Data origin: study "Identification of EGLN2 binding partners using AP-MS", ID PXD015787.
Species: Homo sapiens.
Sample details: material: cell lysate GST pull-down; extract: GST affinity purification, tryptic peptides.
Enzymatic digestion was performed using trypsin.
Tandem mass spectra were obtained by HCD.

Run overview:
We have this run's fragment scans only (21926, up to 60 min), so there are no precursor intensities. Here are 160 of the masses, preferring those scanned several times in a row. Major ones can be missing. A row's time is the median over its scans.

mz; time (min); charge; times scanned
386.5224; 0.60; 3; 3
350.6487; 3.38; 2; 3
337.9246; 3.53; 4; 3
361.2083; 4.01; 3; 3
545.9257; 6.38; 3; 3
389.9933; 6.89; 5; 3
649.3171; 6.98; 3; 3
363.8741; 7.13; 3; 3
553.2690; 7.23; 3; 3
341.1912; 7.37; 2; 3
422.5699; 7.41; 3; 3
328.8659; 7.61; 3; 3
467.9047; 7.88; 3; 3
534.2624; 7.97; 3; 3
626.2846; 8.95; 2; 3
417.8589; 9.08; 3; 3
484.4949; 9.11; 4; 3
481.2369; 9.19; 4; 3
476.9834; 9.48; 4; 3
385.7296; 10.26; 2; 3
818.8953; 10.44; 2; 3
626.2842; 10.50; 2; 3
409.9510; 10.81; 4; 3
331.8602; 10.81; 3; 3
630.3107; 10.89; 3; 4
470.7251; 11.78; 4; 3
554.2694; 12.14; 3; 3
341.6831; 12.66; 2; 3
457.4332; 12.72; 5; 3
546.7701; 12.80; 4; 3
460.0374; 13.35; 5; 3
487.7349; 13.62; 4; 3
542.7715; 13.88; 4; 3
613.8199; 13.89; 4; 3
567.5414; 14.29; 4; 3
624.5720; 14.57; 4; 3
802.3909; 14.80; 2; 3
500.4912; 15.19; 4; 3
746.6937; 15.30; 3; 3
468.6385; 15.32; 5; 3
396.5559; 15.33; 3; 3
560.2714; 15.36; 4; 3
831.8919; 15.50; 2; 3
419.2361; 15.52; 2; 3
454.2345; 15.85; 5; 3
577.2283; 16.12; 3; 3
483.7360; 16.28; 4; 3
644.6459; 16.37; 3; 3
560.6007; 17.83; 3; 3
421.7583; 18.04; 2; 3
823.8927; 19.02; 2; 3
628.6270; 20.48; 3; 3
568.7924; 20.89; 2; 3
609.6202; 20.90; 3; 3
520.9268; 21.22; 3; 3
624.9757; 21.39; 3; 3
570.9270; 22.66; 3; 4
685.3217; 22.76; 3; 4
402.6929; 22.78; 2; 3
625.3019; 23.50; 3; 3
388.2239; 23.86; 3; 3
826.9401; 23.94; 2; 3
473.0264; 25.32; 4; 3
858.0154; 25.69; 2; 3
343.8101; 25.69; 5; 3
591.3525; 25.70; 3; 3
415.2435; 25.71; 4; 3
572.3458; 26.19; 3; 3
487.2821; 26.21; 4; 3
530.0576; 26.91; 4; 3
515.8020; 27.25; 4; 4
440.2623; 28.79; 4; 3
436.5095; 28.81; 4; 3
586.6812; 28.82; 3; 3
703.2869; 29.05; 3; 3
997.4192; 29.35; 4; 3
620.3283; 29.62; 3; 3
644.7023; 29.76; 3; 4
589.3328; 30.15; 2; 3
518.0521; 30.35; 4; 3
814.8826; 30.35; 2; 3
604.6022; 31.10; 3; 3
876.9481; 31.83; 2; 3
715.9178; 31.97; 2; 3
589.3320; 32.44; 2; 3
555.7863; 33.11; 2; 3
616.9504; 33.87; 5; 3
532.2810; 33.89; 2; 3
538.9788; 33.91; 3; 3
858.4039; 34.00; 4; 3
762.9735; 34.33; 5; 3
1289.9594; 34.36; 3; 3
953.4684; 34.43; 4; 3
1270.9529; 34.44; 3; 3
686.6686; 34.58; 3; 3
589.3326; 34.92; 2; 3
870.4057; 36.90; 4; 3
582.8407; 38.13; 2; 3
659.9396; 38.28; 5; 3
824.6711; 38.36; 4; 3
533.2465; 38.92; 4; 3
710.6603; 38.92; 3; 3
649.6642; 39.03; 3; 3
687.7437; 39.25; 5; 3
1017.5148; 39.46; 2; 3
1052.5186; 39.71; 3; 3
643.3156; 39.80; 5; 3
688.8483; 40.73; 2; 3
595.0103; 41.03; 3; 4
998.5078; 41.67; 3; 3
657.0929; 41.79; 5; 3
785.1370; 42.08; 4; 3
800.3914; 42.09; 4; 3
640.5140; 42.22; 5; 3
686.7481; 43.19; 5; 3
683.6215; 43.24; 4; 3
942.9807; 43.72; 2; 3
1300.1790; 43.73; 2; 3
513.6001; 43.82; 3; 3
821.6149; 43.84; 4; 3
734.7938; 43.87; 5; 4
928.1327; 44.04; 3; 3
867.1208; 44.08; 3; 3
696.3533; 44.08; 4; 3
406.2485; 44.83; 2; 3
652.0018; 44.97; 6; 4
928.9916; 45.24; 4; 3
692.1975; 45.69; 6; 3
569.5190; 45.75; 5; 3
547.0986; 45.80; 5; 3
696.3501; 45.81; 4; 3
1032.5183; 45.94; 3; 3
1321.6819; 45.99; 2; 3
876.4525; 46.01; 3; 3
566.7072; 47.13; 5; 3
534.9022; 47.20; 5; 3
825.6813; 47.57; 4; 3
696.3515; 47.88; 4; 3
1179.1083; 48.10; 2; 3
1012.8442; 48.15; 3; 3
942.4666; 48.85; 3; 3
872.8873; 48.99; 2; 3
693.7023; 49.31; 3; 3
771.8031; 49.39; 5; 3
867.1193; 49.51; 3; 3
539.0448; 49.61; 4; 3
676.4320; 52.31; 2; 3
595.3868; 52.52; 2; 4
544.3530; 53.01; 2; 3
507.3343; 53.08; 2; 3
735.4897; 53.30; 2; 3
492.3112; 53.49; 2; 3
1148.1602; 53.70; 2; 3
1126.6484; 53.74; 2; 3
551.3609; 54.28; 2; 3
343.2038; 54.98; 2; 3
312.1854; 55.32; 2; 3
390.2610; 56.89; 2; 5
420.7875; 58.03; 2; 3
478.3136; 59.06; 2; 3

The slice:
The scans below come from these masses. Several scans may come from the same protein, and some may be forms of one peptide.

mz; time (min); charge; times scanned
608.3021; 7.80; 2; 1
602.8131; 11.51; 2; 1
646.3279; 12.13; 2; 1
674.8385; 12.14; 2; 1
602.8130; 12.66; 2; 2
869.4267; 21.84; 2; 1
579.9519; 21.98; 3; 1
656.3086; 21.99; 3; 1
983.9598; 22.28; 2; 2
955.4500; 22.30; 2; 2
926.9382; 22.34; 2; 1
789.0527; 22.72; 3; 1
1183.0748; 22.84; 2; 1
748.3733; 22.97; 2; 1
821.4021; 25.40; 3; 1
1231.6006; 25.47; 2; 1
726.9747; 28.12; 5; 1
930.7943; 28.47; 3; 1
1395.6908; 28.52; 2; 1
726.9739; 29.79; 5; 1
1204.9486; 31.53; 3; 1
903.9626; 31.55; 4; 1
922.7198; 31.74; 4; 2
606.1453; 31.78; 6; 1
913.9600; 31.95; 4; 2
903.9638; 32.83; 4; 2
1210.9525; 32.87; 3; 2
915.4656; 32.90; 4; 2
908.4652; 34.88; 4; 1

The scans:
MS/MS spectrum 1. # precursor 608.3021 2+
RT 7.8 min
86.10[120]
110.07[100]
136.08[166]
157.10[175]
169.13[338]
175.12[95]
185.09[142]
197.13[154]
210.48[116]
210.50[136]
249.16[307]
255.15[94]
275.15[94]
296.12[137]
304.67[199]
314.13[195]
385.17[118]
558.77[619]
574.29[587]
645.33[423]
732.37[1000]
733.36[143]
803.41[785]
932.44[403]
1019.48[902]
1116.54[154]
Leading candidate: VPSEASAGSGTPR
P(correct): 99%
Alternative assignments: -
Source protein: Prolyl hydroxylase EGLN2 (EGLN2, Q96KS0)
Peak labels:
int PS-CO: 157.10
a2: 169.13
y1: 175.12
int PS: 185.09
b2: 197.13
y2-NH3: 255.15
int PSE-H2O: 296.12
int PSE: 314.13
int PSEA: 385.17
y12 2+: 558.77
y6: 574.29
y7: 645.33
y8: 732.37
y9: 803.41
y10: 932.44
y11: 1019.48
y12: 1116.54

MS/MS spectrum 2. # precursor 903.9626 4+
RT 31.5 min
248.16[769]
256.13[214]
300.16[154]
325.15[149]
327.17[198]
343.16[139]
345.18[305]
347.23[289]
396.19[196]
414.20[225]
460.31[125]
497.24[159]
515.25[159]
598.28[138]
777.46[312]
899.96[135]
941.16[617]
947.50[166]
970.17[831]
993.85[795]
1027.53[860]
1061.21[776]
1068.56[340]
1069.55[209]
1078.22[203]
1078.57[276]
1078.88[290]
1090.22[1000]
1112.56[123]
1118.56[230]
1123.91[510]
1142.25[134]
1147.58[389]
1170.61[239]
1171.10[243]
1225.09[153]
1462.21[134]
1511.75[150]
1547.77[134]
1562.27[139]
Leading candidate: ATATSTTASPLRDGFGGQD[-18.0106]GGELRPLQSEGAAALVTK
P(correct): 15%
Alternative assignments: ATATS[-18.0106]TTASPLRDGFGGQDGGELRPLQSEGAAALVTK (confidence 5%); ATATSTTASPLRDGFGGQDGGE[-18.0106]LRPLQSEGAAALVTK (confidence 5%)
Source protein: Prolyl hydroxylase EGLN2 (EGLN2, Q96KS0), if the peptide is right
Peak labels (first sequence):
y2: 248.16
int ASP: 256.13
int GEL: 300.16
b4-H2O: 327.17
b4: 345.18
y3: 347.23
b5-H2O: 414.20
y4: 460.31
b6-H2O: 515.25
y15 2+: 777.46
y28 3+: 941.16
y19 2+: 947.50
y29 3+: 970.17
y30 3+: 993.85
y31 3+: 1027.53
y32 3+: 1061.21
y22 2+: 1068.56
y33 3+: 1090.22
y34 3+: 1123.91
y35 3+: 1147.58
y24 2+: 1170.61
b30-NH3 2+: 1462.21

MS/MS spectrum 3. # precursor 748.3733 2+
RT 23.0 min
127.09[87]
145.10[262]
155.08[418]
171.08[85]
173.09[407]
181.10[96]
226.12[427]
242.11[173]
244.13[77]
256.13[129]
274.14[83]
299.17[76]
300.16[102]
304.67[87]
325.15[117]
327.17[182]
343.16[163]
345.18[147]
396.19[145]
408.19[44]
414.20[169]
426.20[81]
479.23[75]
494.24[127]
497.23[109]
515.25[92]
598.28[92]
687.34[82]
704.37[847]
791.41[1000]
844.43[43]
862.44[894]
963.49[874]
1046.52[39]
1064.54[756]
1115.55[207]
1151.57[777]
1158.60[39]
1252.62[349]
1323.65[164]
Leading candidate: ATATSTTASPLRDGF
P(correct): 99%
Alternative assignments: -
Source protein: Prolyl hydroxylase EGLN2 (EGLN2, Q96KS0)
Peak labels:
a2: 145.10
b2-H2O: 155.08
b2: 173.09
b3-H2O: 226.12
b3: 244.13
int ASP: 256.13
int TAT: 274.14
b4-H2O: 327.17
b4: 345.18
b5-H2O: 414.20
y4: 494.24
b6-H2O: 515.25
y6: 704.37
y7: 791.41
y8-H2O: 844.43
y8: 862.44
y9: 963.49
y10-H2O: 1046.52
y10: 1064.54
y11: 1151.57
b12: 1158.60
y12: 1252.62
y13: 1323.65

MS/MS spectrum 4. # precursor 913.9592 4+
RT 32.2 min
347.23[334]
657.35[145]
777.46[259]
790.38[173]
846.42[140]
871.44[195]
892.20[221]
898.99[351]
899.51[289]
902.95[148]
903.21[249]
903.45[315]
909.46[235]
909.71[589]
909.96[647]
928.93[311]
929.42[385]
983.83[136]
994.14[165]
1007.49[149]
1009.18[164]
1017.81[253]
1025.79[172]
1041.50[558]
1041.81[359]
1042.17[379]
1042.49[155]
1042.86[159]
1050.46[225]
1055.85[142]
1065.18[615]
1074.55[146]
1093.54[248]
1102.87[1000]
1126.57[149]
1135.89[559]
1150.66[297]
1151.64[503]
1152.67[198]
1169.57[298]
Leading candidate: ATATSTTASPLRDGFGGQDGGELRPLQSEGAAALVTK and a sodium ion in place of a proton (+21.982 Da), position not fixed by the fragments
P(correct): 25%
Alternative assignments: -
Source protein: Prolyl hydroxylase EGLN2 (EGLN2, Q96KS0), if the peptide is right
Peak labels:
y3: 347.23
y15 2+: 777.46
b24 3+: 790.38
y18 2+: 898.99
prec-H2O 4+: 909.46
prec-NH3 4+: 909.71
prec-NH3 4+ isotope: 909.96
b19 2+: 928.93
b30 3+: 994.14
b31 3+: 1017.81
b32 3+: 1041.50
b22 2+: 1050.46
b33 3+: 1065.18
y32 3+: 1074.55
b34 3+: 1102.87
b35 3+: 1135.89
b36 3+: 1169.57

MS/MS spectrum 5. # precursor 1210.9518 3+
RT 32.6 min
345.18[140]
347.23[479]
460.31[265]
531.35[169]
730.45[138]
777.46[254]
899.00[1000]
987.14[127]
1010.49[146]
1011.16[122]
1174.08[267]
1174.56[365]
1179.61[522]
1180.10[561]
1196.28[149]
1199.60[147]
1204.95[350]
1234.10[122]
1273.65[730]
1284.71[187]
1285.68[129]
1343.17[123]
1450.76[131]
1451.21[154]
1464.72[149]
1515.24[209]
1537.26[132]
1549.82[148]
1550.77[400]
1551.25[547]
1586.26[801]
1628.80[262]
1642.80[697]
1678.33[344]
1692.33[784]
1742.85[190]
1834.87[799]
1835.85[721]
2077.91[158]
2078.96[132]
Leading candidate: ATATSTTASPLRDGFGGQDGGELRPLQSEGAAALVTK
P(correct): 90%
Alternative assignments: -
Source protein: Prolyl hydroxylase EGLN2 (EGLN2, Q96KS0)
Peak labels:
b4: 345.18
y3: 347.23
y4: 460.31
y5: 531.35
y8: 730.45
y15 2+: 777.46
y18 2+: 899.00
b24 2+: 1174.08
y24 2+: 1179.61
prec-H2O 3+: 1204.95
b13: 1273.65
y13: 1284.71
b27 2+: 1343.17
b29 2+: 1451.21
b31 2+: 1515.24
y31 2+: 1549.82
b32 2+: 1550.77
b33 2+: 1586.26
b34 2+: 1642.80
b35 2+: 1692.33
b36 2+: 1742.85
b19: 1834.87
b22: 2077.91

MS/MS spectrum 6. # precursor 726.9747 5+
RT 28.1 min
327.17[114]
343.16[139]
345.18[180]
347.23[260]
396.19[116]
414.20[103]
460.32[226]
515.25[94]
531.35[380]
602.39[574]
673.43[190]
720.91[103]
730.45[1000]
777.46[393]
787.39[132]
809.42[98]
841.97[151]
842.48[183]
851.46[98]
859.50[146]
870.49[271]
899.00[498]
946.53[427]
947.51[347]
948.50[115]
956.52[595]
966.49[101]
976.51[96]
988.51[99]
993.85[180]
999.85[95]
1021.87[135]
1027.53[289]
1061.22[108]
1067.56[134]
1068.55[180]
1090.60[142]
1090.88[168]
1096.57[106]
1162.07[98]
Same neutral mass as scan 5, at another charge, but 4 min earlier. Shared peaks include scan 5's b4, y3, y4, y5, y8, y15 2+ and y18 2+.
Leading candidate: ATATSTTASPLRDGFGGQDGGELRPLQSEGAAALVTK
P(correct): 90%
Alternative assignments: -
Source protein: Prolyl hydroxylase EGLN2 (EGLN2, Q96KS0)
Peak labels:
b4-H2O: 327.17
b4: 345.18
y3: 347.23
b5-H2O: 414.20
y4: 460.32
b6-H2O: 515.25
y5: 531.35
y6: 602.39
y7: 673.43
y14 2+: 720.91
y8: 730.45
y15 2+: 777.46
b17-H2O 2+: 787.39
y16 2+: 841.97
y9: 859.50
y17 2+: 870.49
y18 2+: 899.00
y10: 946.53
y19-H2O 2+: 947.51
y19 2+: 956.52
y30 3+: 999.85

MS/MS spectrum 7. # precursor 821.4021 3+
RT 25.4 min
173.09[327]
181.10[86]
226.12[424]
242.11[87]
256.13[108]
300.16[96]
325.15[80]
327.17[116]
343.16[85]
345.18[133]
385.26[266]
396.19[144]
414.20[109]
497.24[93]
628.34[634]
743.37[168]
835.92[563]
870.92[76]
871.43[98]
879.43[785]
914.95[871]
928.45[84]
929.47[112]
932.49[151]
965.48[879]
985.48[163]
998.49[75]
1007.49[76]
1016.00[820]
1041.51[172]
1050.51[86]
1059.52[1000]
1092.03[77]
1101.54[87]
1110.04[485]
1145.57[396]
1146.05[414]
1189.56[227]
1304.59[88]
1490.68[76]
Leading candidate: ATATSTTASPLRDGFGGQDGGELRP
P(correct): 99%
Alternative assignments: -
Source protein: Prolyl hydroxylase EGLN2 (EGLN2, Q96KS0)
Peak labels:
b2: 173.09
b3-H2O: 226.12
int ASP: 256.13
int GEL: 300.16
b4-H2O: 327.17
b4: 345.18
y3: 385.26
b5-H2O: 414.20
y6: 628.34
y7: 743.37
y16 2+: 835.92
y17-NH3 2+: 870.92
y8: 871.43
y17 2+: 879.43
y18 2+: 914.95
y9: 928.45
y19 2+: 965.48
y10: 985.48
y20-NH3 2+: 1007.49
y20 2+: 1016.00
y21-H2O 2+: 1050.51
y21 2+: 1059.52
y22 2+: 1110.04
y23 2+: 1145.57
y12: 1189.56
y13: 1304.59

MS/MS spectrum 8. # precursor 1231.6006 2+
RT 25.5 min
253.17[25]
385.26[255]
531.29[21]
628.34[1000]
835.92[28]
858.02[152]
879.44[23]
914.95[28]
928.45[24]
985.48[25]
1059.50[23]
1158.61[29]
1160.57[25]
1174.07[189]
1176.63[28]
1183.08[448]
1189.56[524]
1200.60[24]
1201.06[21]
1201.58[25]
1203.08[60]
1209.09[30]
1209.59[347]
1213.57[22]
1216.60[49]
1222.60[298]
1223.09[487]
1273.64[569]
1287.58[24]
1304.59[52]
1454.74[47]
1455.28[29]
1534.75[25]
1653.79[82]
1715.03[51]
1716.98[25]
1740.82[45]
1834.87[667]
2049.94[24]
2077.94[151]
Same neutral mass as scan 7, in a different charge state and at about the same time. The peaks in common include that scan's y9, y10, y12, y13, y16 2+, y17 2+, y18 2+ and y21 2+.
Leading candidate: ATATSTTASPLRDGFGGQDGGELRP
P(correct): 90%
Alternative assignments: -
Source protein: Prolyl hydroxylase EGLN2 (EGLN2, Q96KS0)
Peak labels:
y3: 385.26
y6: 628.34
y16 2+: 835.92
y17 2+: 879.44
y18 2+: 914.95
y9: 928.45
y10: 985.48
y21 2+: 1059.50
b12: 1158.61
b24 2+: 1174.07
y12: 1189.56
prec-H2O 2+: 1222.60
prec-NH3 2+: 1223.09
b13: 1273.64
y13-NH3: 1287.58
y13: 1304.59
b16: 1534.75
y16-NH3: 1653.79
y17-NH3: 1740.82
b19: 1834.87
a22: 2049.94
b22: 2077.94

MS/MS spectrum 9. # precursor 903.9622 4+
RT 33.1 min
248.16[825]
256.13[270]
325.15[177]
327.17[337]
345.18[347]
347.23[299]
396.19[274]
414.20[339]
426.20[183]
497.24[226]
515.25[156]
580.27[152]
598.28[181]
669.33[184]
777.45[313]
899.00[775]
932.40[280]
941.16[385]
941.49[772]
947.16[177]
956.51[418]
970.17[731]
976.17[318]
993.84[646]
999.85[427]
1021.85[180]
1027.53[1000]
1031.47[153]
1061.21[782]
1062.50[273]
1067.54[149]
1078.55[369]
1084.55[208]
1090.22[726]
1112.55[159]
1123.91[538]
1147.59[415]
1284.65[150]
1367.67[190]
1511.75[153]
Leading candidate: unidentified

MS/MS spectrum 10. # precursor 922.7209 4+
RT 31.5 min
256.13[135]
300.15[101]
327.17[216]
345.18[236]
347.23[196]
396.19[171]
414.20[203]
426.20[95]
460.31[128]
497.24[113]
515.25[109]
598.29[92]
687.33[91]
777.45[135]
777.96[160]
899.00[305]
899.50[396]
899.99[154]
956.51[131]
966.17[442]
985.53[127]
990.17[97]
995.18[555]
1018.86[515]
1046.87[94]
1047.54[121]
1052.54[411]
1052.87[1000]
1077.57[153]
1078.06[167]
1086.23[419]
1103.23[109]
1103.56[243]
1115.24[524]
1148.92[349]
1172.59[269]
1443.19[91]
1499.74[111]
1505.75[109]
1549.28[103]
Leading candidate: ATATSTTASPLRD[+57.0215]GFGGQDGGELRPLQSEGAAALVTK
P(correct): 30%
Alternative assignments: -
Source protein: Prolyl hydroxylase EGLN2 (EGLN2, Q96KS0), if the peptide is right
Peak labels:
int ASP: 256.13
int GEL: 300.15
b4-H2O: 327.17
b4: 345.18
y3: 347.23
b5-H2O: 414.20
y4: 460.31
b6-H2O: 515.25
b8-H2O: 687.33
y15 2+: 777.45
y15 2+ isotope: 777.96
y18 2+: 899.00
y18 2+ isotope: 899.50
y19 2+: 956.51
y28 3+: 966.17
y29 3+: 995.18
y30 3+: 1018.86
y31 3+: 1052.54
y31 3+ isotope: 1052.87
y22 2+: 1077.57
y32 3+: 1086.23
y33 3+: 1115.24
y34 3+: 1148.92
y35 3+: 1172.59

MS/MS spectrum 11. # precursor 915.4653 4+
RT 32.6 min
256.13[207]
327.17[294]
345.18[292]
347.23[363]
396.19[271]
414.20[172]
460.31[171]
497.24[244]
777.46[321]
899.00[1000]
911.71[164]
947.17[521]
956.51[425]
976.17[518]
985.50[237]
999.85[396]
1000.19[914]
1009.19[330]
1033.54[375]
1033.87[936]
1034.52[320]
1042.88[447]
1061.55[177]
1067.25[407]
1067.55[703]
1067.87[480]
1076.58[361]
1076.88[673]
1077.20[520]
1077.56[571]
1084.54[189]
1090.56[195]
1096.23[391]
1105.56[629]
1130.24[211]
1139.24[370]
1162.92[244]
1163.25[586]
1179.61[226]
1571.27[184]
Leading candidate: ATATSTTAS[+27.9949]PLRDGFGGQDGGELRPLQSEGAAALVTK
P(correct): 30%
Alternative assignments: ATATS[+27.9949]TTASPLRDGFGGQDGGELRPLQSEGAAALVTK (confidence 5%)
Source protein: Prolyl hydroxylase EGLN2 (EGLN2, Q96KS0), if the peptide is right
Peak labels (first sequence):
b4-H2O: 327.17
b4: 345.18
y3: 347.23
b5-H2O: 414.20
y4: 460.31
y15 2+: 777.46
y18 2+: 899.00
y28 3+: 947.17
y19 2+: 956.51
y29 3+: 985.50
y30 3+: 1009.19
y31 3+: 1042.88
y22 2+: 1077.56
y33 3+: 1105.56
y34 3+: 1139.24
y35 3+: 1162.92
y35 3+ isotope: 1163.25
y24 2+: 1179.61

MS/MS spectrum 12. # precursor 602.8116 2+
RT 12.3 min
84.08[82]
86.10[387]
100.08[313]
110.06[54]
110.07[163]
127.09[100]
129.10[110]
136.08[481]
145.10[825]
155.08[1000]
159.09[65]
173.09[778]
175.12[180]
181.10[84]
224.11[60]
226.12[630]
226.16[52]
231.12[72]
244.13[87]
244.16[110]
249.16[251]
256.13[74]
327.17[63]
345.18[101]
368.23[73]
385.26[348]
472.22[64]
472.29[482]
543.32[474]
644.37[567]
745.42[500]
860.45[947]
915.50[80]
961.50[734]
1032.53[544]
Compared with scan 3, this peptide measures about 291.12 Da lighter. The peaks in common include scan 3's b2, b3 and b4. Moved by the same mass: that scan's y11 to 860.45 (y8 here), y12 to 961.50 (y9 here), y13 to 1032.53 (y10 here).
Leading candidate: ATATS[+27.9949]TTASPLR
P(correct): 90%
Alternative assignments: -
Source protein: Prolyl hydroxylase EGLN2 (EGLN2, Q96KS0)
Peak labels:
imm. L/I: 86.10
a2: 145.10
b2-H2O: 155.08
b2: 173.09
y1: 175.12
b3-H2O: 226.12
b3: 244.13
int ASP: 256.13
b4-H2O: 327.17
b4: 345.18
y3-NH3: 368.23
y3: 385.26
y4: 472.29
y5: 543.32
y6: 644.37
y7: 745.42
y8: 860.45
y9: 961.50
y10: 1032.53

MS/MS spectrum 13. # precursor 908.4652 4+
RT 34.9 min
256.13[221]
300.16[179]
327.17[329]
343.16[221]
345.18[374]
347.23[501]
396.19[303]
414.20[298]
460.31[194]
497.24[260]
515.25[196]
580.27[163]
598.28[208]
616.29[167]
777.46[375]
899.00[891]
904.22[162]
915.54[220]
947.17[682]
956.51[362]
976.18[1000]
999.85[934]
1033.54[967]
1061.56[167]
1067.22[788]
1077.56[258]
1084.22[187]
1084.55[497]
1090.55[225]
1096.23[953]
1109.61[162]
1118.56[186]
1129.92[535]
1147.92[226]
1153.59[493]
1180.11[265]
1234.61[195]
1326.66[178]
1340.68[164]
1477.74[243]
Same neutral mass as scan 5, in a different charge state, but 2 min later. Recurring here: scan 5's b4, y3, y4, y15 2+ and y18 2+.
Leading candidate: ATATSTTASPLRDGFGGQDGGELRPLQSEGAAALVTK
P(correct): 90%
Alternative assignments: -
Source protein: Prolyl hydroxylase EGLN2 (EGLN2, Q96KS0)
Peak labels:
int ASP: 256.13
int GEL: 300.16
b4-H2O: 327.17
b4: 345.18
y3: 347.23
b5-H2O: 414.20
y4: 460.31
b6-H2O: 515.25
b7-H2O: 616.29
y15 2+: 777.46
y18 2+: 899.00
prec-NH3 4+: 904.22
y28 3+: 947.17
y19 2+: 956.51
y29 3+: 976.18
y30 3+: 999.85
y31 3+: 1033.54
y32 3+: 1067.22
y22 2+: 1077.56
y33 3+: 1096.23
y34 3+: 1129.92
y35 3+: 1153.59
b15: 1477.74

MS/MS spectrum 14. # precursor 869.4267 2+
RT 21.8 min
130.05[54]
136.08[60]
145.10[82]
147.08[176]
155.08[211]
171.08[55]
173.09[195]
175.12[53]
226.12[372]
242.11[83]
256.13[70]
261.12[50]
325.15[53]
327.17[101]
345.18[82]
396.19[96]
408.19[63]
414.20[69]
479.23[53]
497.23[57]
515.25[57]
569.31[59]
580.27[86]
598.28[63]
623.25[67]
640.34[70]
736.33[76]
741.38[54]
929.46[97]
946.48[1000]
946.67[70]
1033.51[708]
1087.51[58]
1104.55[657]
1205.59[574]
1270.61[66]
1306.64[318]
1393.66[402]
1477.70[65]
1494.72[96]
Relative to scan 3, this peptide measures about 242.11 Da heavier. Recurring here: scan 3's b2 and b4. Shifted by that mass: that scan's y4 to 736.33 (y7 here), y6 to 946.48 (y9 here), y7 to 1033.51 (y10 here), y8 to 1104.55 (y11 here), y9 to 1205.59 (y12 here).
Leading candidate: ATATSTTASPLRDGFGGQ
P(correct): 99%
Alternative assignments: -
Source protein: Prolyl hydroxylase EGLN2 (EGLN2, Q96KS0)
Peak labels:
y1-NH3: 130.05
a2: 145.10
y1: 147.08
b2-H2O: 155.08
b2: 173.09
b3-H2O: 226.12
int ASP: 256.13
y3: 261.12
b4-H2O: 327.17
b4: 345.18
y4: 408.19
b5-H2O: 414.20
b6-H2O: 515.25
y7: 736.33
y9-NH3: 929.46
y9: 946.48
y10: 1033.51
y11-NH3: 1087.51
y11: 1104.55
y12: 1205.59
y13: 1306.64
y14: 1393.66
y15: 1494.72

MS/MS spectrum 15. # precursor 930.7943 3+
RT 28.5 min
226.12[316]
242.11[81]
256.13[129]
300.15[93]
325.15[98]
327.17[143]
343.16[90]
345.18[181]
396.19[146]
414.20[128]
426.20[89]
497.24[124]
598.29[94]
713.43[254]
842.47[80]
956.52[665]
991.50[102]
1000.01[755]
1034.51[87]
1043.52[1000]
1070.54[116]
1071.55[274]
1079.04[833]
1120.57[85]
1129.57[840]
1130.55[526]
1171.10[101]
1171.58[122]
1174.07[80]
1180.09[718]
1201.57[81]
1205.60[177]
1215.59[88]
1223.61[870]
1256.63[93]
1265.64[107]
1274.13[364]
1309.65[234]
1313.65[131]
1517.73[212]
Compared with scan 8, the neutral mass is about 328.17 Da heavier. The peaks in common include scan 8's b24 2+. Moved by the same mass: scan 8's y3 to 713.43 (y6 here), y6 to 956.52 (y9 here), y9 to 1256.63 (y12 here), y10 to 1313.65 (y13 here), y12 to 1517.73 (y15 here).
Leading candidate: ATATSTTASPLRDGFGGQDGGELRPLQS
P(correct): 99%
Alternative assignments: -
Source protein: Prolyl hydroxylase EGLN2 (EGLN2, Q96KS0)
Peak labels:
b3-H2O: 226.12
int ASP: 256.13
int GEL: 300.15
b4-H2O: 327.17
b4: 345.18
b5-H2O: 414.20
y6: 713.43
y7: 842.47
y9: 956.52
y19-NH3 2+: 991.50
y19 2+: 1000.01
y20-H2O 2+: 1034.51
y20 2+: 1043.52
y21-NH3 2+: 1070.54
y10: 1071.55
y21 2+: 1079.04
y22-H2O 2+: 1120.57
y22 2+: 1129.57
y23-H2O 2+: 1171.10
y23-NH3 2+: 1171.58
b24 2+: 1174.07
y23 2+: 1180.09
y24 2+: 1223.61
y12: 1256.63
y25 2+: 1274.13
y26 2+: 1309.65
y13: 1313.65
y15: 1517.73

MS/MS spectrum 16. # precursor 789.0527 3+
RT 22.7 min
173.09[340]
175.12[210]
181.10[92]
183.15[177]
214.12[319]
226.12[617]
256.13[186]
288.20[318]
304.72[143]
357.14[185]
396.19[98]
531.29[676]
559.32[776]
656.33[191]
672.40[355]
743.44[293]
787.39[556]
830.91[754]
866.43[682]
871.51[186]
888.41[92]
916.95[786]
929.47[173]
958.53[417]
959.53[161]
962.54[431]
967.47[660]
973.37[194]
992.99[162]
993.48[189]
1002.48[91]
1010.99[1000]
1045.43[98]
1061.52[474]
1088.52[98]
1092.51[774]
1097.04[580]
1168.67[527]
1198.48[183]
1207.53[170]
Compared with scan 7, this peptide measures about 97.05 Da lighter. Recurring here: that scan's b2. Moved by the same mass: that scan's y3 to 288.20 (y2 here), y6 to 531.29 (y5 here), y10 to 888.41 (y9 here), y12 to 1092.51 (y11 here), y13 to 1207.53 (y12 here).
Leading candidate: ATATSTTASPLRDGFGGQDGGELR
P(correct): 99%
Alternative assignments: -
Source protein: Prolyl hydroxylase EGLN2 (EGLN2, Q96KS0)
Peak labels:
b2: 173.09
y1: 175.12
b3-H2O: 226.12
int ASP: 256.13
y2: 288.20
y5: 531.29
y15 2+: 787.39
y16 2+: 830.91
y17 2+: 866.43
y9: 888.41
y18 2+: 916.95
y19 2+: 967.47
y20-NH3 2+: 1002.48
y20 2+: 1010.99
y21 2+: 1061.52
y22-NH3 2+: 1088.52
y11: 1092.51
y22 2+: 1097.04
y12: 1207.53

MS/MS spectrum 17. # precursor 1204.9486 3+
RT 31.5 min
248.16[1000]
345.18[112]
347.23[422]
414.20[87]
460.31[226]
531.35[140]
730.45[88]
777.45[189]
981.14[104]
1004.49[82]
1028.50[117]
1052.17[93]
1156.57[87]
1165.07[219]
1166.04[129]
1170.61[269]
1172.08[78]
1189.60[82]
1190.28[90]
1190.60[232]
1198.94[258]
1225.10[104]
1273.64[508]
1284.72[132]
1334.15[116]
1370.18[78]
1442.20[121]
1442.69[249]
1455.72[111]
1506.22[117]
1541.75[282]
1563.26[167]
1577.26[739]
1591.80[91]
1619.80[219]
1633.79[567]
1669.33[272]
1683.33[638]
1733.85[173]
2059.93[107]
Leading candidate: ATATSTTASPLRDGFGGQD[-18.0106]GGELRPLQSEGAAALVTK
P(correct): 25%
Alternative assignments: ATATSTTASPLRDGFGGQDGGE[-18.0106]LRPLQSEGAAALVTK (confidence 10%)
Source protein: Prolyl hydroxylase EGLN2 (EGLN2, Q96KS0), if the peptide is right
Peak labels (first sequence):
y2: 248.16
b4: 345.18
y3: 347.23
b5-H2O: 414.20
y4: 460.31
y5: 531.35
y8: 730.45
y15 2+: 777.45
b24 2+: 1165.07
y24 2+: 1170.61
prec-H2O 3+: 1198.94
b13: 1273.64
y13: 1284.72
b27 2+: 1334.15
b29 2+: 1442.20
b29 2+ isotope: 1442.69
b31 2+: 1506.22
b32 2+: 1541.75
b33 2+: 1577.26
b34 2+: 1633.79
b35 2+: 1683.33
b36 2+: 1733.85
b22: 2059.93

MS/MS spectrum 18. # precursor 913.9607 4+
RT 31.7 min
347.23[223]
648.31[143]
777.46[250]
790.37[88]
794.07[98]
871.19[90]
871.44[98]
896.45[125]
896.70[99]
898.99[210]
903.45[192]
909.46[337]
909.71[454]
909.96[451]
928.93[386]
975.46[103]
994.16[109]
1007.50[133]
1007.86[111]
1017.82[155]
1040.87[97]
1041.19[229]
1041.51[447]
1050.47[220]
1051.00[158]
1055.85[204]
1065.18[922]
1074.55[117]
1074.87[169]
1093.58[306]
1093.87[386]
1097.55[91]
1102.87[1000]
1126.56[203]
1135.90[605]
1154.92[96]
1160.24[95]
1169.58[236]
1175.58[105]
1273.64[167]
Leading candidate: ATATSTTASPLRDGFGGQDGGELRPLQSEGAAALVTK with a sodium ion in place of a proton (+21.982 Da); the site is not settled
P(correct): 40%
Alternative assignments: -
Source protein: Prolyl hydroxylase EGLN2 (EGLN2, Q96KS0), if the peptide is right
Peak labels:
y3: 347.23
y15 2+: 777.46
b24 3+: 790.37
y24 3+: 794.07
y18 2+: 898.99
prec-H2O 4+: 909.46
prec-NH3 4+: 909.71
prec-NH3 4+ isotope: 909.96
b19 2+: 928.93
b31 3+: 1017.82
y31 3+: 1040.87
y31 3+ isotope: 1041.19
b32 3+: 1041.51
b22 2+: 1050.47
b33 3+: 1065.18
y32 3+: 1074.55
b34 3+: 1102.87
b35 3+: 1135.90
b36 3+: 1169.58
b13: 1273.64

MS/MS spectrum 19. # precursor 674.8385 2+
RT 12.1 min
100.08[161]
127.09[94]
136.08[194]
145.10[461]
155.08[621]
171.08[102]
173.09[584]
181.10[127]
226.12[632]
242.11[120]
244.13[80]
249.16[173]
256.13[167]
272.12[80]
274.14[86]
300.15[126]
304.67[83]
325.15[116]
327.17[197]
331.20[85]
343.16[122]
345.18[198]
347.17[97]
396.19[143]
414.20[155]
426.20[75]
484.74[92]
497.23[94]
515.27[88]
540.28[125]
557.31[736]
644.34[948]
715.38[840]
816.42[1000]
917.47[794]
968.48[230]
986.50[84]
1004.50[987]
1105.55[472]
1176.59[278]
Against scan 3, the neutral mass is about 147.07 Da lighter. Recurring here: scan 3's b2, b3 and b4. Moved by the same mass: scan 3's y4 to 347.17 (y3 here), y6 to 557.31 (y5 here), y7 to 644.34 (y6 here), y8 to 715.38 (y7 here), y9 to 816.42 (y8 here).
Leading candidate: ATATSTTASPLRDG
P(correct): 99%
Alternative assignments: -
Source protein: Prolyl hydroxylase EGLN2 (EGLN2, Q96KS0)
Peak labels:
a2: 145.10
b2-H2O: 155.08
b2: 173.09
b3-H2O: 226.12
b3: 244.13
int ASP: 256.13
int TAT: 274.14
b4-H2O: 327.17
b4: 345.18
y3: 347.17
b5-H2O: 414.20
y5-NH3: 540.28
y5: 557.31
y6: 644.34
y7: 715.38
y8: 816.42
y9: 917.47
y10-H2O: 986.50
y10: 1004.50
y11: 1105.55
y12: 1176.59

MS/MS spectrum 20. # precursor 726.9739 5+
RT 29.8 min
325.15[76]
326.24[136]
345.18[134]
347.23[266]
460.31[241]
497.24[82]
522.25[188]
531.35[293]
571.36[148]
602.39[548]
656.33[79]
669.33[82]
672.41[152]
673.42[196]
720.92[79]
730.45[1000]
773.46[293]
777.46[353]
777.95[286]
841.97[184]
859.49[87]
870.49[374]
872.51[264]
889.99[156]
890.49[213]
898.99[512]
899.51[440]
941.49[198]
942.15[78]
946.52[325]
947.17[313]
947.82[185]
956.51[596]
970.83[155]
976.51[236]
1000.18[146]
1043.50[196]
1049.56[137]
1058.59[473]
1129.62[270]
The same neutral mass as scan 5, at another charge, but 3 min earlier. The peaks in common include that scan's b4, y3, y4, y5, y8, y15 2+ and y18 2+.
Leading candidate: ATATSTTASPLRDGFGGQDGGELRPLQSEGAAALVTK
P(correct): 90%
Alternative assignments: -
Source protein: Prolyl hydroxylase EGLN2 (EGLN2, Q96KS0)
Peak labels:
b4: 345.18
y3: 347.23
y4: 460.31
y5: 531.35
y6: 602.39
y7: 673.42
y14 2+: 720.92
y8: 730.45
y15 2+: 777.46
y16 2+: 841.97
y9: 859.49
y17 2+: 870.49
y18-H2O 2+: 889.99
y18-NH3 2+: 890.49
y18 2+: 898.99
y10: 946.52
y28 3+: 947.17
y19 2+: 956.51

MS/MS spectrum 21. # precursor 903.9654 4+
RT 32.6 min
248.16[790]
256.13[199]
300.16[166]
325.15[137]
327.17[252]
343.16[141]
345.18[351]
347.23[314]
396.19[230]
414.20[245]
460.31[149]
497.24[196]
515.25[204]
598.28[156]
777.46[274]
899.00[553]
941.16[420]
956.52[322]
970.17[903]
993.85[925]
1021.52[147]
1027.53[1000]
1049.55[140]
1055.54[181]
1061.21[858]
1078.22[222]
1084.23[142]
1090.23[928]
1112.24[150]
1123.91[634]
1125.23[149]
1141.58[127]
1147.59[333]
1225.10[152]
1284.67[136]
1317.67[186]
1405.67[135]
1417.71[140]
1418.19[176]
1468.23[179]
Leading candidate: no reliable match

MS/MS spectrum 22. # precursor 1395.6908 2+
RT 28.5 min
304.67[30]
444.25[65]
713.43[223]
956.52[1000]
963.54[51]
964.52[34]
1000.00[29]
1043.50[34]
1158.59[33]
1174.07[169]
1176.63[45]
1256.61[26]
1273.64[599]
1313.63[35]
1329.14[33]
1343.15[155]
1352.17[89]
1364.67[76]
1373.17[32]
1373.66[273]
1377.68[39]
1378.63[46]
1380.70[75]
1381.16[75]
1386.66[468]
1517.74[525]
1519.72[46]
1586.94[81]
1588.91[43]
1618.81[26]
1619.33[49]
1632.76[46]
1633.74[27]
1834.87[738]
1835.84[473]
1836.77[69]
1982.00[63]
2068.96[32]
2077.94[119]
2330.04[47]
Same neutral mass as scan 15, at another charge and at about the same time. The peaks in common include that scan's b24 2+, y6, y9, y12, y13, y15, y19 2+ and y20 2+.
Leading candidate: ATATSTTASPLRDGFGGQDGGELRPLQS
P(correct): 90%
Alternative assignments: -
Source protein: Prolyl hydroxylase EGLN2 (EGLN2, Q96KS0)
Peak labels:
y4: 444.25
y6: 713.43
y9: 956.52
y19 2+: 1000.00
y20 2+: 1043.50
b12: 1158.59
b24 2+: 1174.07
y12: 1256.61
b13: 1273.64
y13: 1313.63
b27 2+: 1343.15
prec-H2O 2+: 1386.66
y15: 1517.74
y16: 1632.76
b19: 1834.87
y19-NH3: 1982.00
b22: 2077.94

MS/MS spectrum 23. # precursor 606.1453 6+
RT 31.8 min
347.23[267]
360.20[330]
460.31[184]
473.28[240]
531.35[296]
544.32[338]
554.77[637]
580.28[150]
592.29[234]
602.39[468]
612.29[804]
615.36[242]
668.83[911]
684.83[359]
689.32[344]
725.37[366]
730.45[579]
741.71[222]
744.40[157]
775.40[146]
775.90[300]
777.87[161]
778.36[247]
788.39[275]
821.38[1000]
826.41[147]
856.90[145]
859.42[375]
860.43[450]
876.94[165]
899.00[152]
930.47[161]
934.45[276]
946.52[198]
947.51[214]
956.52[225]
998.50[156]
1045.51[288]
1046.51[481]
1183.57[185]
Leading candidate: ATATSTTASPLRDGFGGQDGGELRPLQSEGAAALVTK at M+1
P(correct): 60%
Alternative assignments: -
Source protein: Prolyl hydroxylase EGLN2 (EGLN2, Q96KS0), if the peptide is right
Peak labels:
y3: 347.23
y4: 460.31
y5: 531.35
y6: 602.39
y8: 730.45
b18 2+: 860.43
y18 2+: 899.00
y10: 946.52
y19-H2O 2+: 947.51
y19 2+: 956.52

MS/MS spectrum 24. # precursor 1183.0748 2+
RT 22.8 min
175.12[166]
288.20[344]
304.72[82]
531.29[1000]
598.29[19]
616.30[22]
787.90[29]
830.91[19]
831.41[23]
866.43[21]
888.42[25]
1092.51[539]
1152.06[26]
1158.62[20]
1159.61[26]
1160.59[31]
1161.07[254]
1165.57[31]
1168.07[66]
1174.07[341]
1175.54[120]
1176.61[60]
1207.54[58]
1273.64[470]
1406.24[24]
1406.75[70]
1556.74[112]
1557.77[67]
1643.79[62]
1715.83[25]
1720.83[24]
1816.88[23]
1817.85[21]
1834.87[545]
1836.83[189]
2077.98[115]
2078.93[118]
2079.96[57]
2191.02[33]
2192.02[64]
Same neutral mass as scan 16, at another charge and at about the same time. Shared peaks include that scan's y1, y2, y5, y9, y11, y12, y16 2+ and y17 2+.
Leading candidate: ATATSTTASPLRDGFGGQDGGELR
P(correct): 90%
Alternative assignments: -
Source protein: Prolyl hydroxylase EGLN2 (EGLN2, Q96KS0)
Peak labels:
y1: 175.12
y2: 288.20
y5: 531.29
b7-H2O: 616.30
y16 2+: 830.91
y16 2+ isotope: 831.41
y17 2+: 866.43
y9: 888.42
y11: 1092.51
b12: 1158.62
prec-H2O 2+: 1174.07
y12: 1207.54
b13: 1273.64
y15-NH3: 1556.74
y16-NH3: 1643.79
b19: 1834.87
b23: 2191.02
b23 isotope: 2192.02

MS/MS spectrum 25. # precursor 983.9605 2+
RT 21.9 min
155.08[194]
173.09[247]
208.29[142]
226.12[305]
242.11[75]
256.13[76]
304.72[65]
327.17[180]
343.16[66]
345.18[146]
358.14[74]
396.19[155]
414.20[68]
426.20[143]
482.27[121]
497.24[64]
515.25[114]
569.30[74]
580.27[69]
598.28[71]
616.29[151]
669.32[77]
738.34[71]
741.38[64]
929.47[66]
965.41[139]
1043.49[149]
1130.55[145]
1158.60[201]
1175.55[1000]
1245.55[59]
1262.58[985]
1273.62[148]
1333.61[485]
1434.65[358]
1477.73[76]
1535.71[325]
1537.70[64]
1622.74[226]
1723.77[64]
Compared with scan 14, the neutral mass is about 229.07 Da heavier. The peaks in common include that scan's b2 and b4. Shifted by that mass: scan 14's y7 to 965.41 (y10 here), y9 to 1175.55 (y12 here), y10 to 1262.58 (y13 here), y11 to 1333.61 (y14 here), y12 to 1434.65 (y15 here).
Leading candidate: ATATSTTASPLRDGFGGQDGG
P(correct): 99%
Alternative assignments: -
Source protein: Prolyl hydroxylase EGLN2 (EGLN2, Q96KS0)
Peak labels:
b2-H2O: 155.08
b2: 173.09
b3-H2O: 226.12
int ASP: 256.13
b4-H2O: 327.17
b4: 345.18
y4-H2O: 358.14
b5-H2O: 414.20
int PLRD: 482.27
b6-H2O: 515.25
b7-H2O: 616.29
y10: 965.41
b12: 1158.60
y12: 1175.55
y13-NH3: 1245.55
y13: 1262.58
b13: 1273.62
y14: 1333.61
y15: 1434.65
b15: 1477.73
y16: 1535.71
y17: 1622.74
y18: 1723.77

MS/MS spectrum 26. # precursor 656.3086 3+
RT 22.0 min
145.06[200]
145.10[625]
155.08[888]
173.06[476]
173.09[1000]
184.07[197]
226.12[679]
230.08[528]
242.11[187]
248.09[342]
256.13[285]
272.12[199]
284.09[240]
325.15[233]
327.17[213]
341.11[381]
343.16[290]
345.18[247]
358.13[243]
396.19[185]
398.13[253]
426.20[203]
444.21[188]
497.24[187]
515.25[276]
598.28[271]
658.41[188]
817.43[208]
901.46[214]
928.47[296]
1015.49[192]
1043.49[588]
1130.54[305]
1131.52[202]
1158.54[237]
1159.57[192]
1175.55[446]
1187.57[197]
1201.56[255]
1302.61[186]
The same neutral mass as scan 25, in a different charge state and at about the same time. The peaks in common include scan 25's b2, b4 and y12.
Leading candidate: ATATSTTASPLRDGFGGQDGG
P(correct): 60%
Alternative assignments: -
Source protein: Prolyl hydroxylase EGLN2 (EGLN2, Q96KS0), if the peptide is right
Peak labels:
int DG-CO: 145.06
a2: 145.10
b2-H2O: 155.08
int DG: 173.06
b2: 173.09
b3-H2O: 226.12
y3-H2O: 230.08
y3: 248.09
int ASP: 256.13
b4-H2O: 327.17
b4: 345.18
y4-H2O: 358.13
b6-H2O: 515.25
y12-NH3: 1158.54
y12: 1175.55

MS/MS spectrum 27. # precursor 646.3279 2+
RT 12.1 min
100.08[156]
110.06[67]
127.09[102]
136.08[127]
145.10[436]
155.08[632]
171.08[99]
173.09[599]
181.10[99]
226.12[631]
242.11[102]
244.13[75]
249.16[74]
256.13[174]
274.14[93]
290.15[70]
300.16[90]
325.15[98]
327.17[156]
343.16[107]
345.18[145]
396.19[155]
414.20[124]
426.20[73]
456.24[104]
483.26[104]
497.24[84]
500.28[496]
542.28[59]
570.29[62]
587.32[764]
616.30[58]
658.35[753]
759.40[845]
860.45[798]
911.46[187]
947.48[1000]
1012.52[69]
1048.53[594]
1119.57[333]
Relative to scan 19, the neutral mass is about 57.02 Da lighter. Shared peaks include scan 19's b2, b3 and b4. Moved by the same mass: that scan's y3 to 290.15 (y2 here), y5 to 500.28 (y4 here), y6 to 587.32 (y5 here), y7 to 658.35 (y6 here), y8 to 759.40 (y7 here).
Leading candidate: ATATSTTASPLRD
P(correct): 99%
Alternative assignments: -
Source protein: Prolyl hydroxylase EGLN2 (EGLN2, Q96KS0)
Peak labels:
a2: 145.10
b2-H2O: 155.08
b2: 173.09
b3-H2O: 226.12
b3: 244.13
int ASP: 256.13
int TAT: 274.14
y2: 290.15
b4-H2O: 327.17
b4: 345.18
b5-H2O: 414.20
y4-NH3: 483.26
y4: 500.28
y5-NH3: 570.29
y5: 587.32
b7-H2O: 616.30
y6: 658.35
y7: 759.40
y8: 860.45
y9: 947.48
y10: 1048.53
y11: 1119.57

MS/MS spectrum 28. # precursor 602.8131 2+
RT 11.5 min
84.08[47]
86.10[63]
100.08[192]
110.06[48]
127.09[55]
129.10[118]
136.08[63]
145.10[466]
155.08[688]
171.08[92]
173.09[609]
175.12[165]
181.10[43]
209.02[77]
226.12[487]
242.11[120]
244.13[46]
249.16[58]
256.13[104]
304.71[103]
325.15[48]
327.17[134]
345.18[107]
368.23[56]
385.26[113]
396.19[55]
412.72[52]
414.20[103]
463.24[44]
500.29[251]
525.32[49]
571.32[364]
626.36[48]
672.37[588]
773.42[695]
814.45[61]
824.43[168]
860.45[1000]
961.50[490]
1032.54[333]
The same precursor as scan 12. A modification may sit on another residue here, which would move the fragments between the two sites. Shared peaks include that scan's b2, b3, b4, y1, y3, y8, y9 and y10.
Leading candidate: ATATSTTAS[+27.9949]PLR
P(correct): 90%
Alternative assignments: -
Source protein: Prolyl hydroxylase EGLN2 (EGLN2, Q96KS0)
Peak labels:
imm. L/I: 86.10
a2: 145.10
b2-H2O: 155.08
b2: 173.09
y1: 175.12
b3-H2O: 226.12
b3: 244.13
b4-H2O: 327.17
b4: 345.18
y3-NH3: 368.23
y3: 385.26
b5-H2O: 414.20
y4: 500.29
y5: 571.32
y6: 672.37
y7: 773.42
y8: 860.45
y9: 961.50
y10: 1032.54

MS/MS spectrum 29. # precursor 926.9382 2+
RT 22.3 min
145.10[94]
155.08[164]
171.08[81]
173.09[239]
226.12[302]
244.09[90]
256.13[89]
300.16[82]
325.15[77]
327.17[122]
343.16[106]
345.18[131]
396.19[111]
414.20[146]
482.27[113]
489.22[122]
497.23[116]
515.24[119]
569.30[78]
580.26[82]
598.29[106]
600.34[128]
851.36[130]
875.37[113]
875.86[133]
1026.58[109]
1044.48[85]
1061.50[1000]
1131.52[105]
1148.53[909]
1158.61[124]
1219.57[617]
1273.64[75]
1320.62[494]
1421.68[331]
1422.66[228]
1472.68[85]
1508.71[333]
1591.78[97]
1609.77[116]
Relative to scan 25, this peptide measures about 114.04 Da lighter. Recurring here: scan 25's b2, b4, b12 and b13. Shifted by that mass: that scan's y10 to 851.36 (y8 here), y12 to 1061.50 (y10 here), y13 to 1148.53 (y11 here), y14 to 1219.57 (y12 here), y15 to 1320.62 (y13 here).
Leading candidate: ATATSTTASPLRDGFGGQD
P(correct): 99%
Alternative assignments: -
Source protein: Prolyl hydroxylase EGLN2 (EGLN2, Q96KS0)
Peak labels:
a2: 145.10
b2-H2O: 155.08
b2: 173.09
b3-H2O: 226.12
y2-H2O: 244.09
int ASP: 256.13
b4-H2O: 327.17
b4: 345.18
b5-H2O: 414.20
int PLRD: 482.27
b6-H2O: 515.24
y8: 851.36
y10-NH3: 1044.48
y10: 1061.50
y11-NH3: 1131.52
y11: 1148.53
b12: 1158.61
y12: 1219.57
b13: 1273.64
y13: 1320.62
y14: 1421.68
y15: 1508.71
b17: 1591.78
y16: 1609.77

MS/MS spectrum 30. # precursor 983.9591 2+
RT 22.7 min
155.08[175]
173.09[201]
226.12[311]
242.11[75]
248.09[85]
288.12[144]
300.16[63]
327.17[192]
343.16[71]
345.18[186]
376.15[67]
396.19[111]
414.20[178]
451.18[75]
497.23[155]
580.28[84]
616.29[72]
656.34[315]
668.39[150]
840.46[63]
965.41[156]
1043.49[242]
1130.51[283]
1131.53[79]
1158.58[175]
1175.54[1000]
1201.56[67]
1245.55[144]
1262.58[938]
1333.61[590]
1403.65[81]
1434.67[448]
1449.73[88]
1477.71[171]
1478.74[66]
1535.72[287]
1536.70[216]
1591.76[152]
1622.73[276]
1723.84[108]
The same precursor as scan 25. Shared peaks include scan 25's b15, y10, y12, y13, y14, y15, y16 and y17.
Leading candidate: ATATSTTASPLRDGFGGQDGG
P(correct): 99%
Alternative assignments: -
Source protein: Prolyl hydroxylase EGLN2 (EGLN2, Q96KS0)
Peak labels:
b2-H2O: 155.08
b2: 173.09
b3-H2O: 226.12
y3: 248.09
b4-H2O: 327.17
b4: 345.18
y4: 376.15
b5-H2O: 414.20
b7-H2O: 616.29
y10: 965.41
y12: 1175.54
y13-NH3: 1245.55
y13: 1262.58
y14: 1333.61
y15: 1434.67
a15: 1449.73
b15: 1477.71
y16: 1535.72
b17: 1591.76
y17: 1622.73

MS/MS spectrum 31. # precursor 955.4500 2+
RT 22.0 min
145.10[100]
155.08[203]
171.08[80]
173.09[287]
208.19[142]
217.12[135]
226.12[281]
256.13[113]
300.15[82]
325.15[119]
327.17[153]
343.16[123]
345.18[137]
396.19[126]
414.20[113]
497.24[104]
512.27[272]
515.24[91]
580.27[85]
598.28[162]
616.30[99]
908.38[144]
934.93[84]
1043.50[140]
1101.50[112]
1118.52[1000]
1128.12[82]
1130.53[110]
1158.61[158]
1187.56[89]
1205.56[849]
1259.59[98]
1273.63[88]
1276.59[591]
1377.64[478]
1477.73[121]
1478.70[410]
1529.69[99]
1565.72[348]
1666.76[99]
Relative to scan 30, the neutral mass is about 57.02 Da lighter. The peaks in common include that scan's b2, b4 and b15. Moved by the same mass: that scan's y10 to 908.38 (y9 here), y12 to 1118.52 (y11 here), y13 to 1205.56 (y12 here), y14 to 1276.59 (y13 here), y15 to 1377.64 (y14 here).
Leading candidate: ATATSTTASPLRDGFGGQDG
P(correct): 99%
Alternative assignments: -
Source protein: Prolyl hydroxylase EGLN2 (EGLN2, Q96KS0)
Peak labels:
a2: 145.10
b2-H2O: 155.08
b2: 173.09
b3-H2O: 226.12
int ASP: 256.13
b4-H2O: 327.17
b4: 345.18
b5-H2O: 414.20
b6-H2O: 515.24
b7-H2O: 616.30
y9: 908.38
y11-NH3: 1101.50
y11: 1118.52
b12: 1158.61
y12-H2O: 1187.56
y12: 1205.56
b13: 1273.63
y13: 1276.59
y14: 1377.64
b15: 1477.73
y15: 1478.70
y16: 1565.72
y17: 1666.76

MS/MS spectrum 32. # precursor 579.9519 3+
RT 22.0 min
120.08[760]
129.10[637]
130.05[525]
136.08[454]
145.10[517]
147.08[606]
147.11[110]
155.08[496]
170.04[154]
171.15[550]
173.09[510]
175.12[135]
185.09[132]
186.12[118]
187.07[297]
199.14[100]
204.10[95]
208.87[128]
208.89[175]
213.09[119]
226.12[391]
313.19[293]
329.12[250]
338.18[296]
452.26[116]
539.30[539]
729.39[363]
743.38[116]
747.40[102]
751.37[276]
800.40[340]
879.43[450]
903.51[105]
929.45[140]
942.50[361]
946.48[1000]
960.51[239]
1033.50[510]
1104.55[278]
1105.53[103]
Same neutral mass as scan 14, at another charge and at about the same time. The peaks in common include that scan's b2, y1, y9, y10 and y11.
Leading candidate: ATATSTTASPLRDGFGGQ
P(correct): 90%
Alternative assignments: -
Source protein: Prolyl hydroxylase EGLN2 (EGLN2, Q96KS0)
Peak labels:
imm. F: 120.08
y1-NH3: 130.05
a2: 145.10
y1: 147.08
b2-H2O: 155.08
b2: 173.09
int SP: 185.09
y2-NH3: 187.07
y2: 204.10
b3-H2O: 226.12
int PLRDG: 539.30
y9-NH3: 929.45
y9: 946.48
y10: 1033.50
y11: 1104.55

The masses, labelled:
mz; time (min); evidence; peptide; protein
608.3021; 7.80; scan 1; VPSEASAGSGTPR; EGLN2
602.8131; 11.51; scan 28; ATATSTTAS[+27.9949]PLR; EGLN2
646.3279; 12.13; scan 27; ATATSTTASPLRD; EGLN2
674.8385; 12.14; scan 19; ATATSTTASPLRDG; EGLN2
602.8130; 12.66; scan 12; ATATS[+27.9949]TTASPLR; EGLN2
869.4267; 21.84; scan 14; ATATSTTASPLRDGFGGQ; EGLN2
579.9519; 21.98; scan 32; ATATSTTASPLRDGFGGQ; EGLN2
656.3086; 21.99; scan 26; ATATSTTASPLRDGFGGQDGG (uncertain); EGLN2, if the peptide is right
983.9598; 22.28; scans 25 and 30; ATATSTTASPLRDGFGGQDGG; EGLN2
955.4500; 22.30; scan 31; ATATSTTASPLRDGFGGQDG; EGLN2
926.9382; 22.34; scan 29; ATATSTTASPLRDGFGGQD; EGLN2
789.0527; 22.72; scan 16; ATATSTTASPLRDGFGGQDGGELR; EGLN2
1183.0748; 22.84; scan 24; ATATSTTASPLRDGFGGQDGGELR; EGLN2
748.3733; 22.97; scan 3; ATATSTTASPLRDGF; EGLN2
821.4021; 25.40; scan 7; ATATSTTASPLRDGFGGQDGGELRP; EGLN2
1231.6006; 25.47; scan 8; ATATSTTASPLRDGFGGQDGGELRP; EGLN2
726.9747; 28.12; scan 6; ATATSTTASPLRDGFGGQDGGELRPLQSEGAAALVTK; EGLN2
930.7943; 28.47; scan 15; ATATSTTASPLRDGFGGQDGGELRPLQS; EGLN2
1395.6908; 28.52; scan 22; ATATSTTASPLRDGFGGQDGGELRPLQS; EGLN2
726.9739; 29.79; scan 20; ATATSTTASPLRDGFGGQDGGELRPLQSEGAAALVTK; EGLN2
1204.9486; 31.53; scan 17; ATATSTTASPLRDGFGGQD[-18.0106]GGELRPLQSEGAAALVTK (only a guess); EGLN2, if the peptide is right
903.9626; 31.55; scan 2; ATATSTTASPLRDGFGGQD[-18.0106]GGELRPLQSEGAAALVTK (only a guess); EGLN2, if the peptide is right
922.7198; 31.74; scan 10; ATATSTTASPLRD[+57.0215]GFGGQDGGELRPLQSEGAAALVTK (only a guess); EGLN2, if the peptide is right
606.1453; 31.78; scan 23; ATATSTTASPLRDGFGGQDGGELRPLQSEGAAALVTK at M+1 (uncertain); EGLN2, if the peptide is right
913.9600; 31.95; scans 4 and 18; ATATSTTASPLRDGFGGQDGGELRPLQSEGAAALVTK plus a sodium ion in place of a proton (+21.982 Da), site not determined (only a guess); EGLN2, if the peptide is right
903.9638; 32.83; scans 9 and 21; not assigned; -
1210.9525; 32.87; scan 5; ATATSTTASPLRDGFGGQDGGELRPLQSEGAAALVTK; EGLN2
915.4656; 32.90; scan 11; ATATSTTAS[+27.9949]PLRDGFGGQDGGELRPLQSEGAAALVTK (only a guess); EGLN2, if the peptide is right
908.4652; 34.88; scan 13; ATATSTTASPLRDGFGGQDGGELRPLQSEGAAALVTK; EGLN2

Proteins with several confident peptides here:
- Scans 1, 3, 5, 6, 7, 8, 12, 13, 14, 15, 16, 19, 20, 22, 24, 25, 27, 28, 29, 30, 31 and 32: 13 peptides of Prolyl hydroxylase EGLN2 (EGLN2, Q96KS0). These scans cover residues 53-102 of its 407 residues. Scans 2, 4, 10, 11, 17, 18, 23 and 26 may belong here too.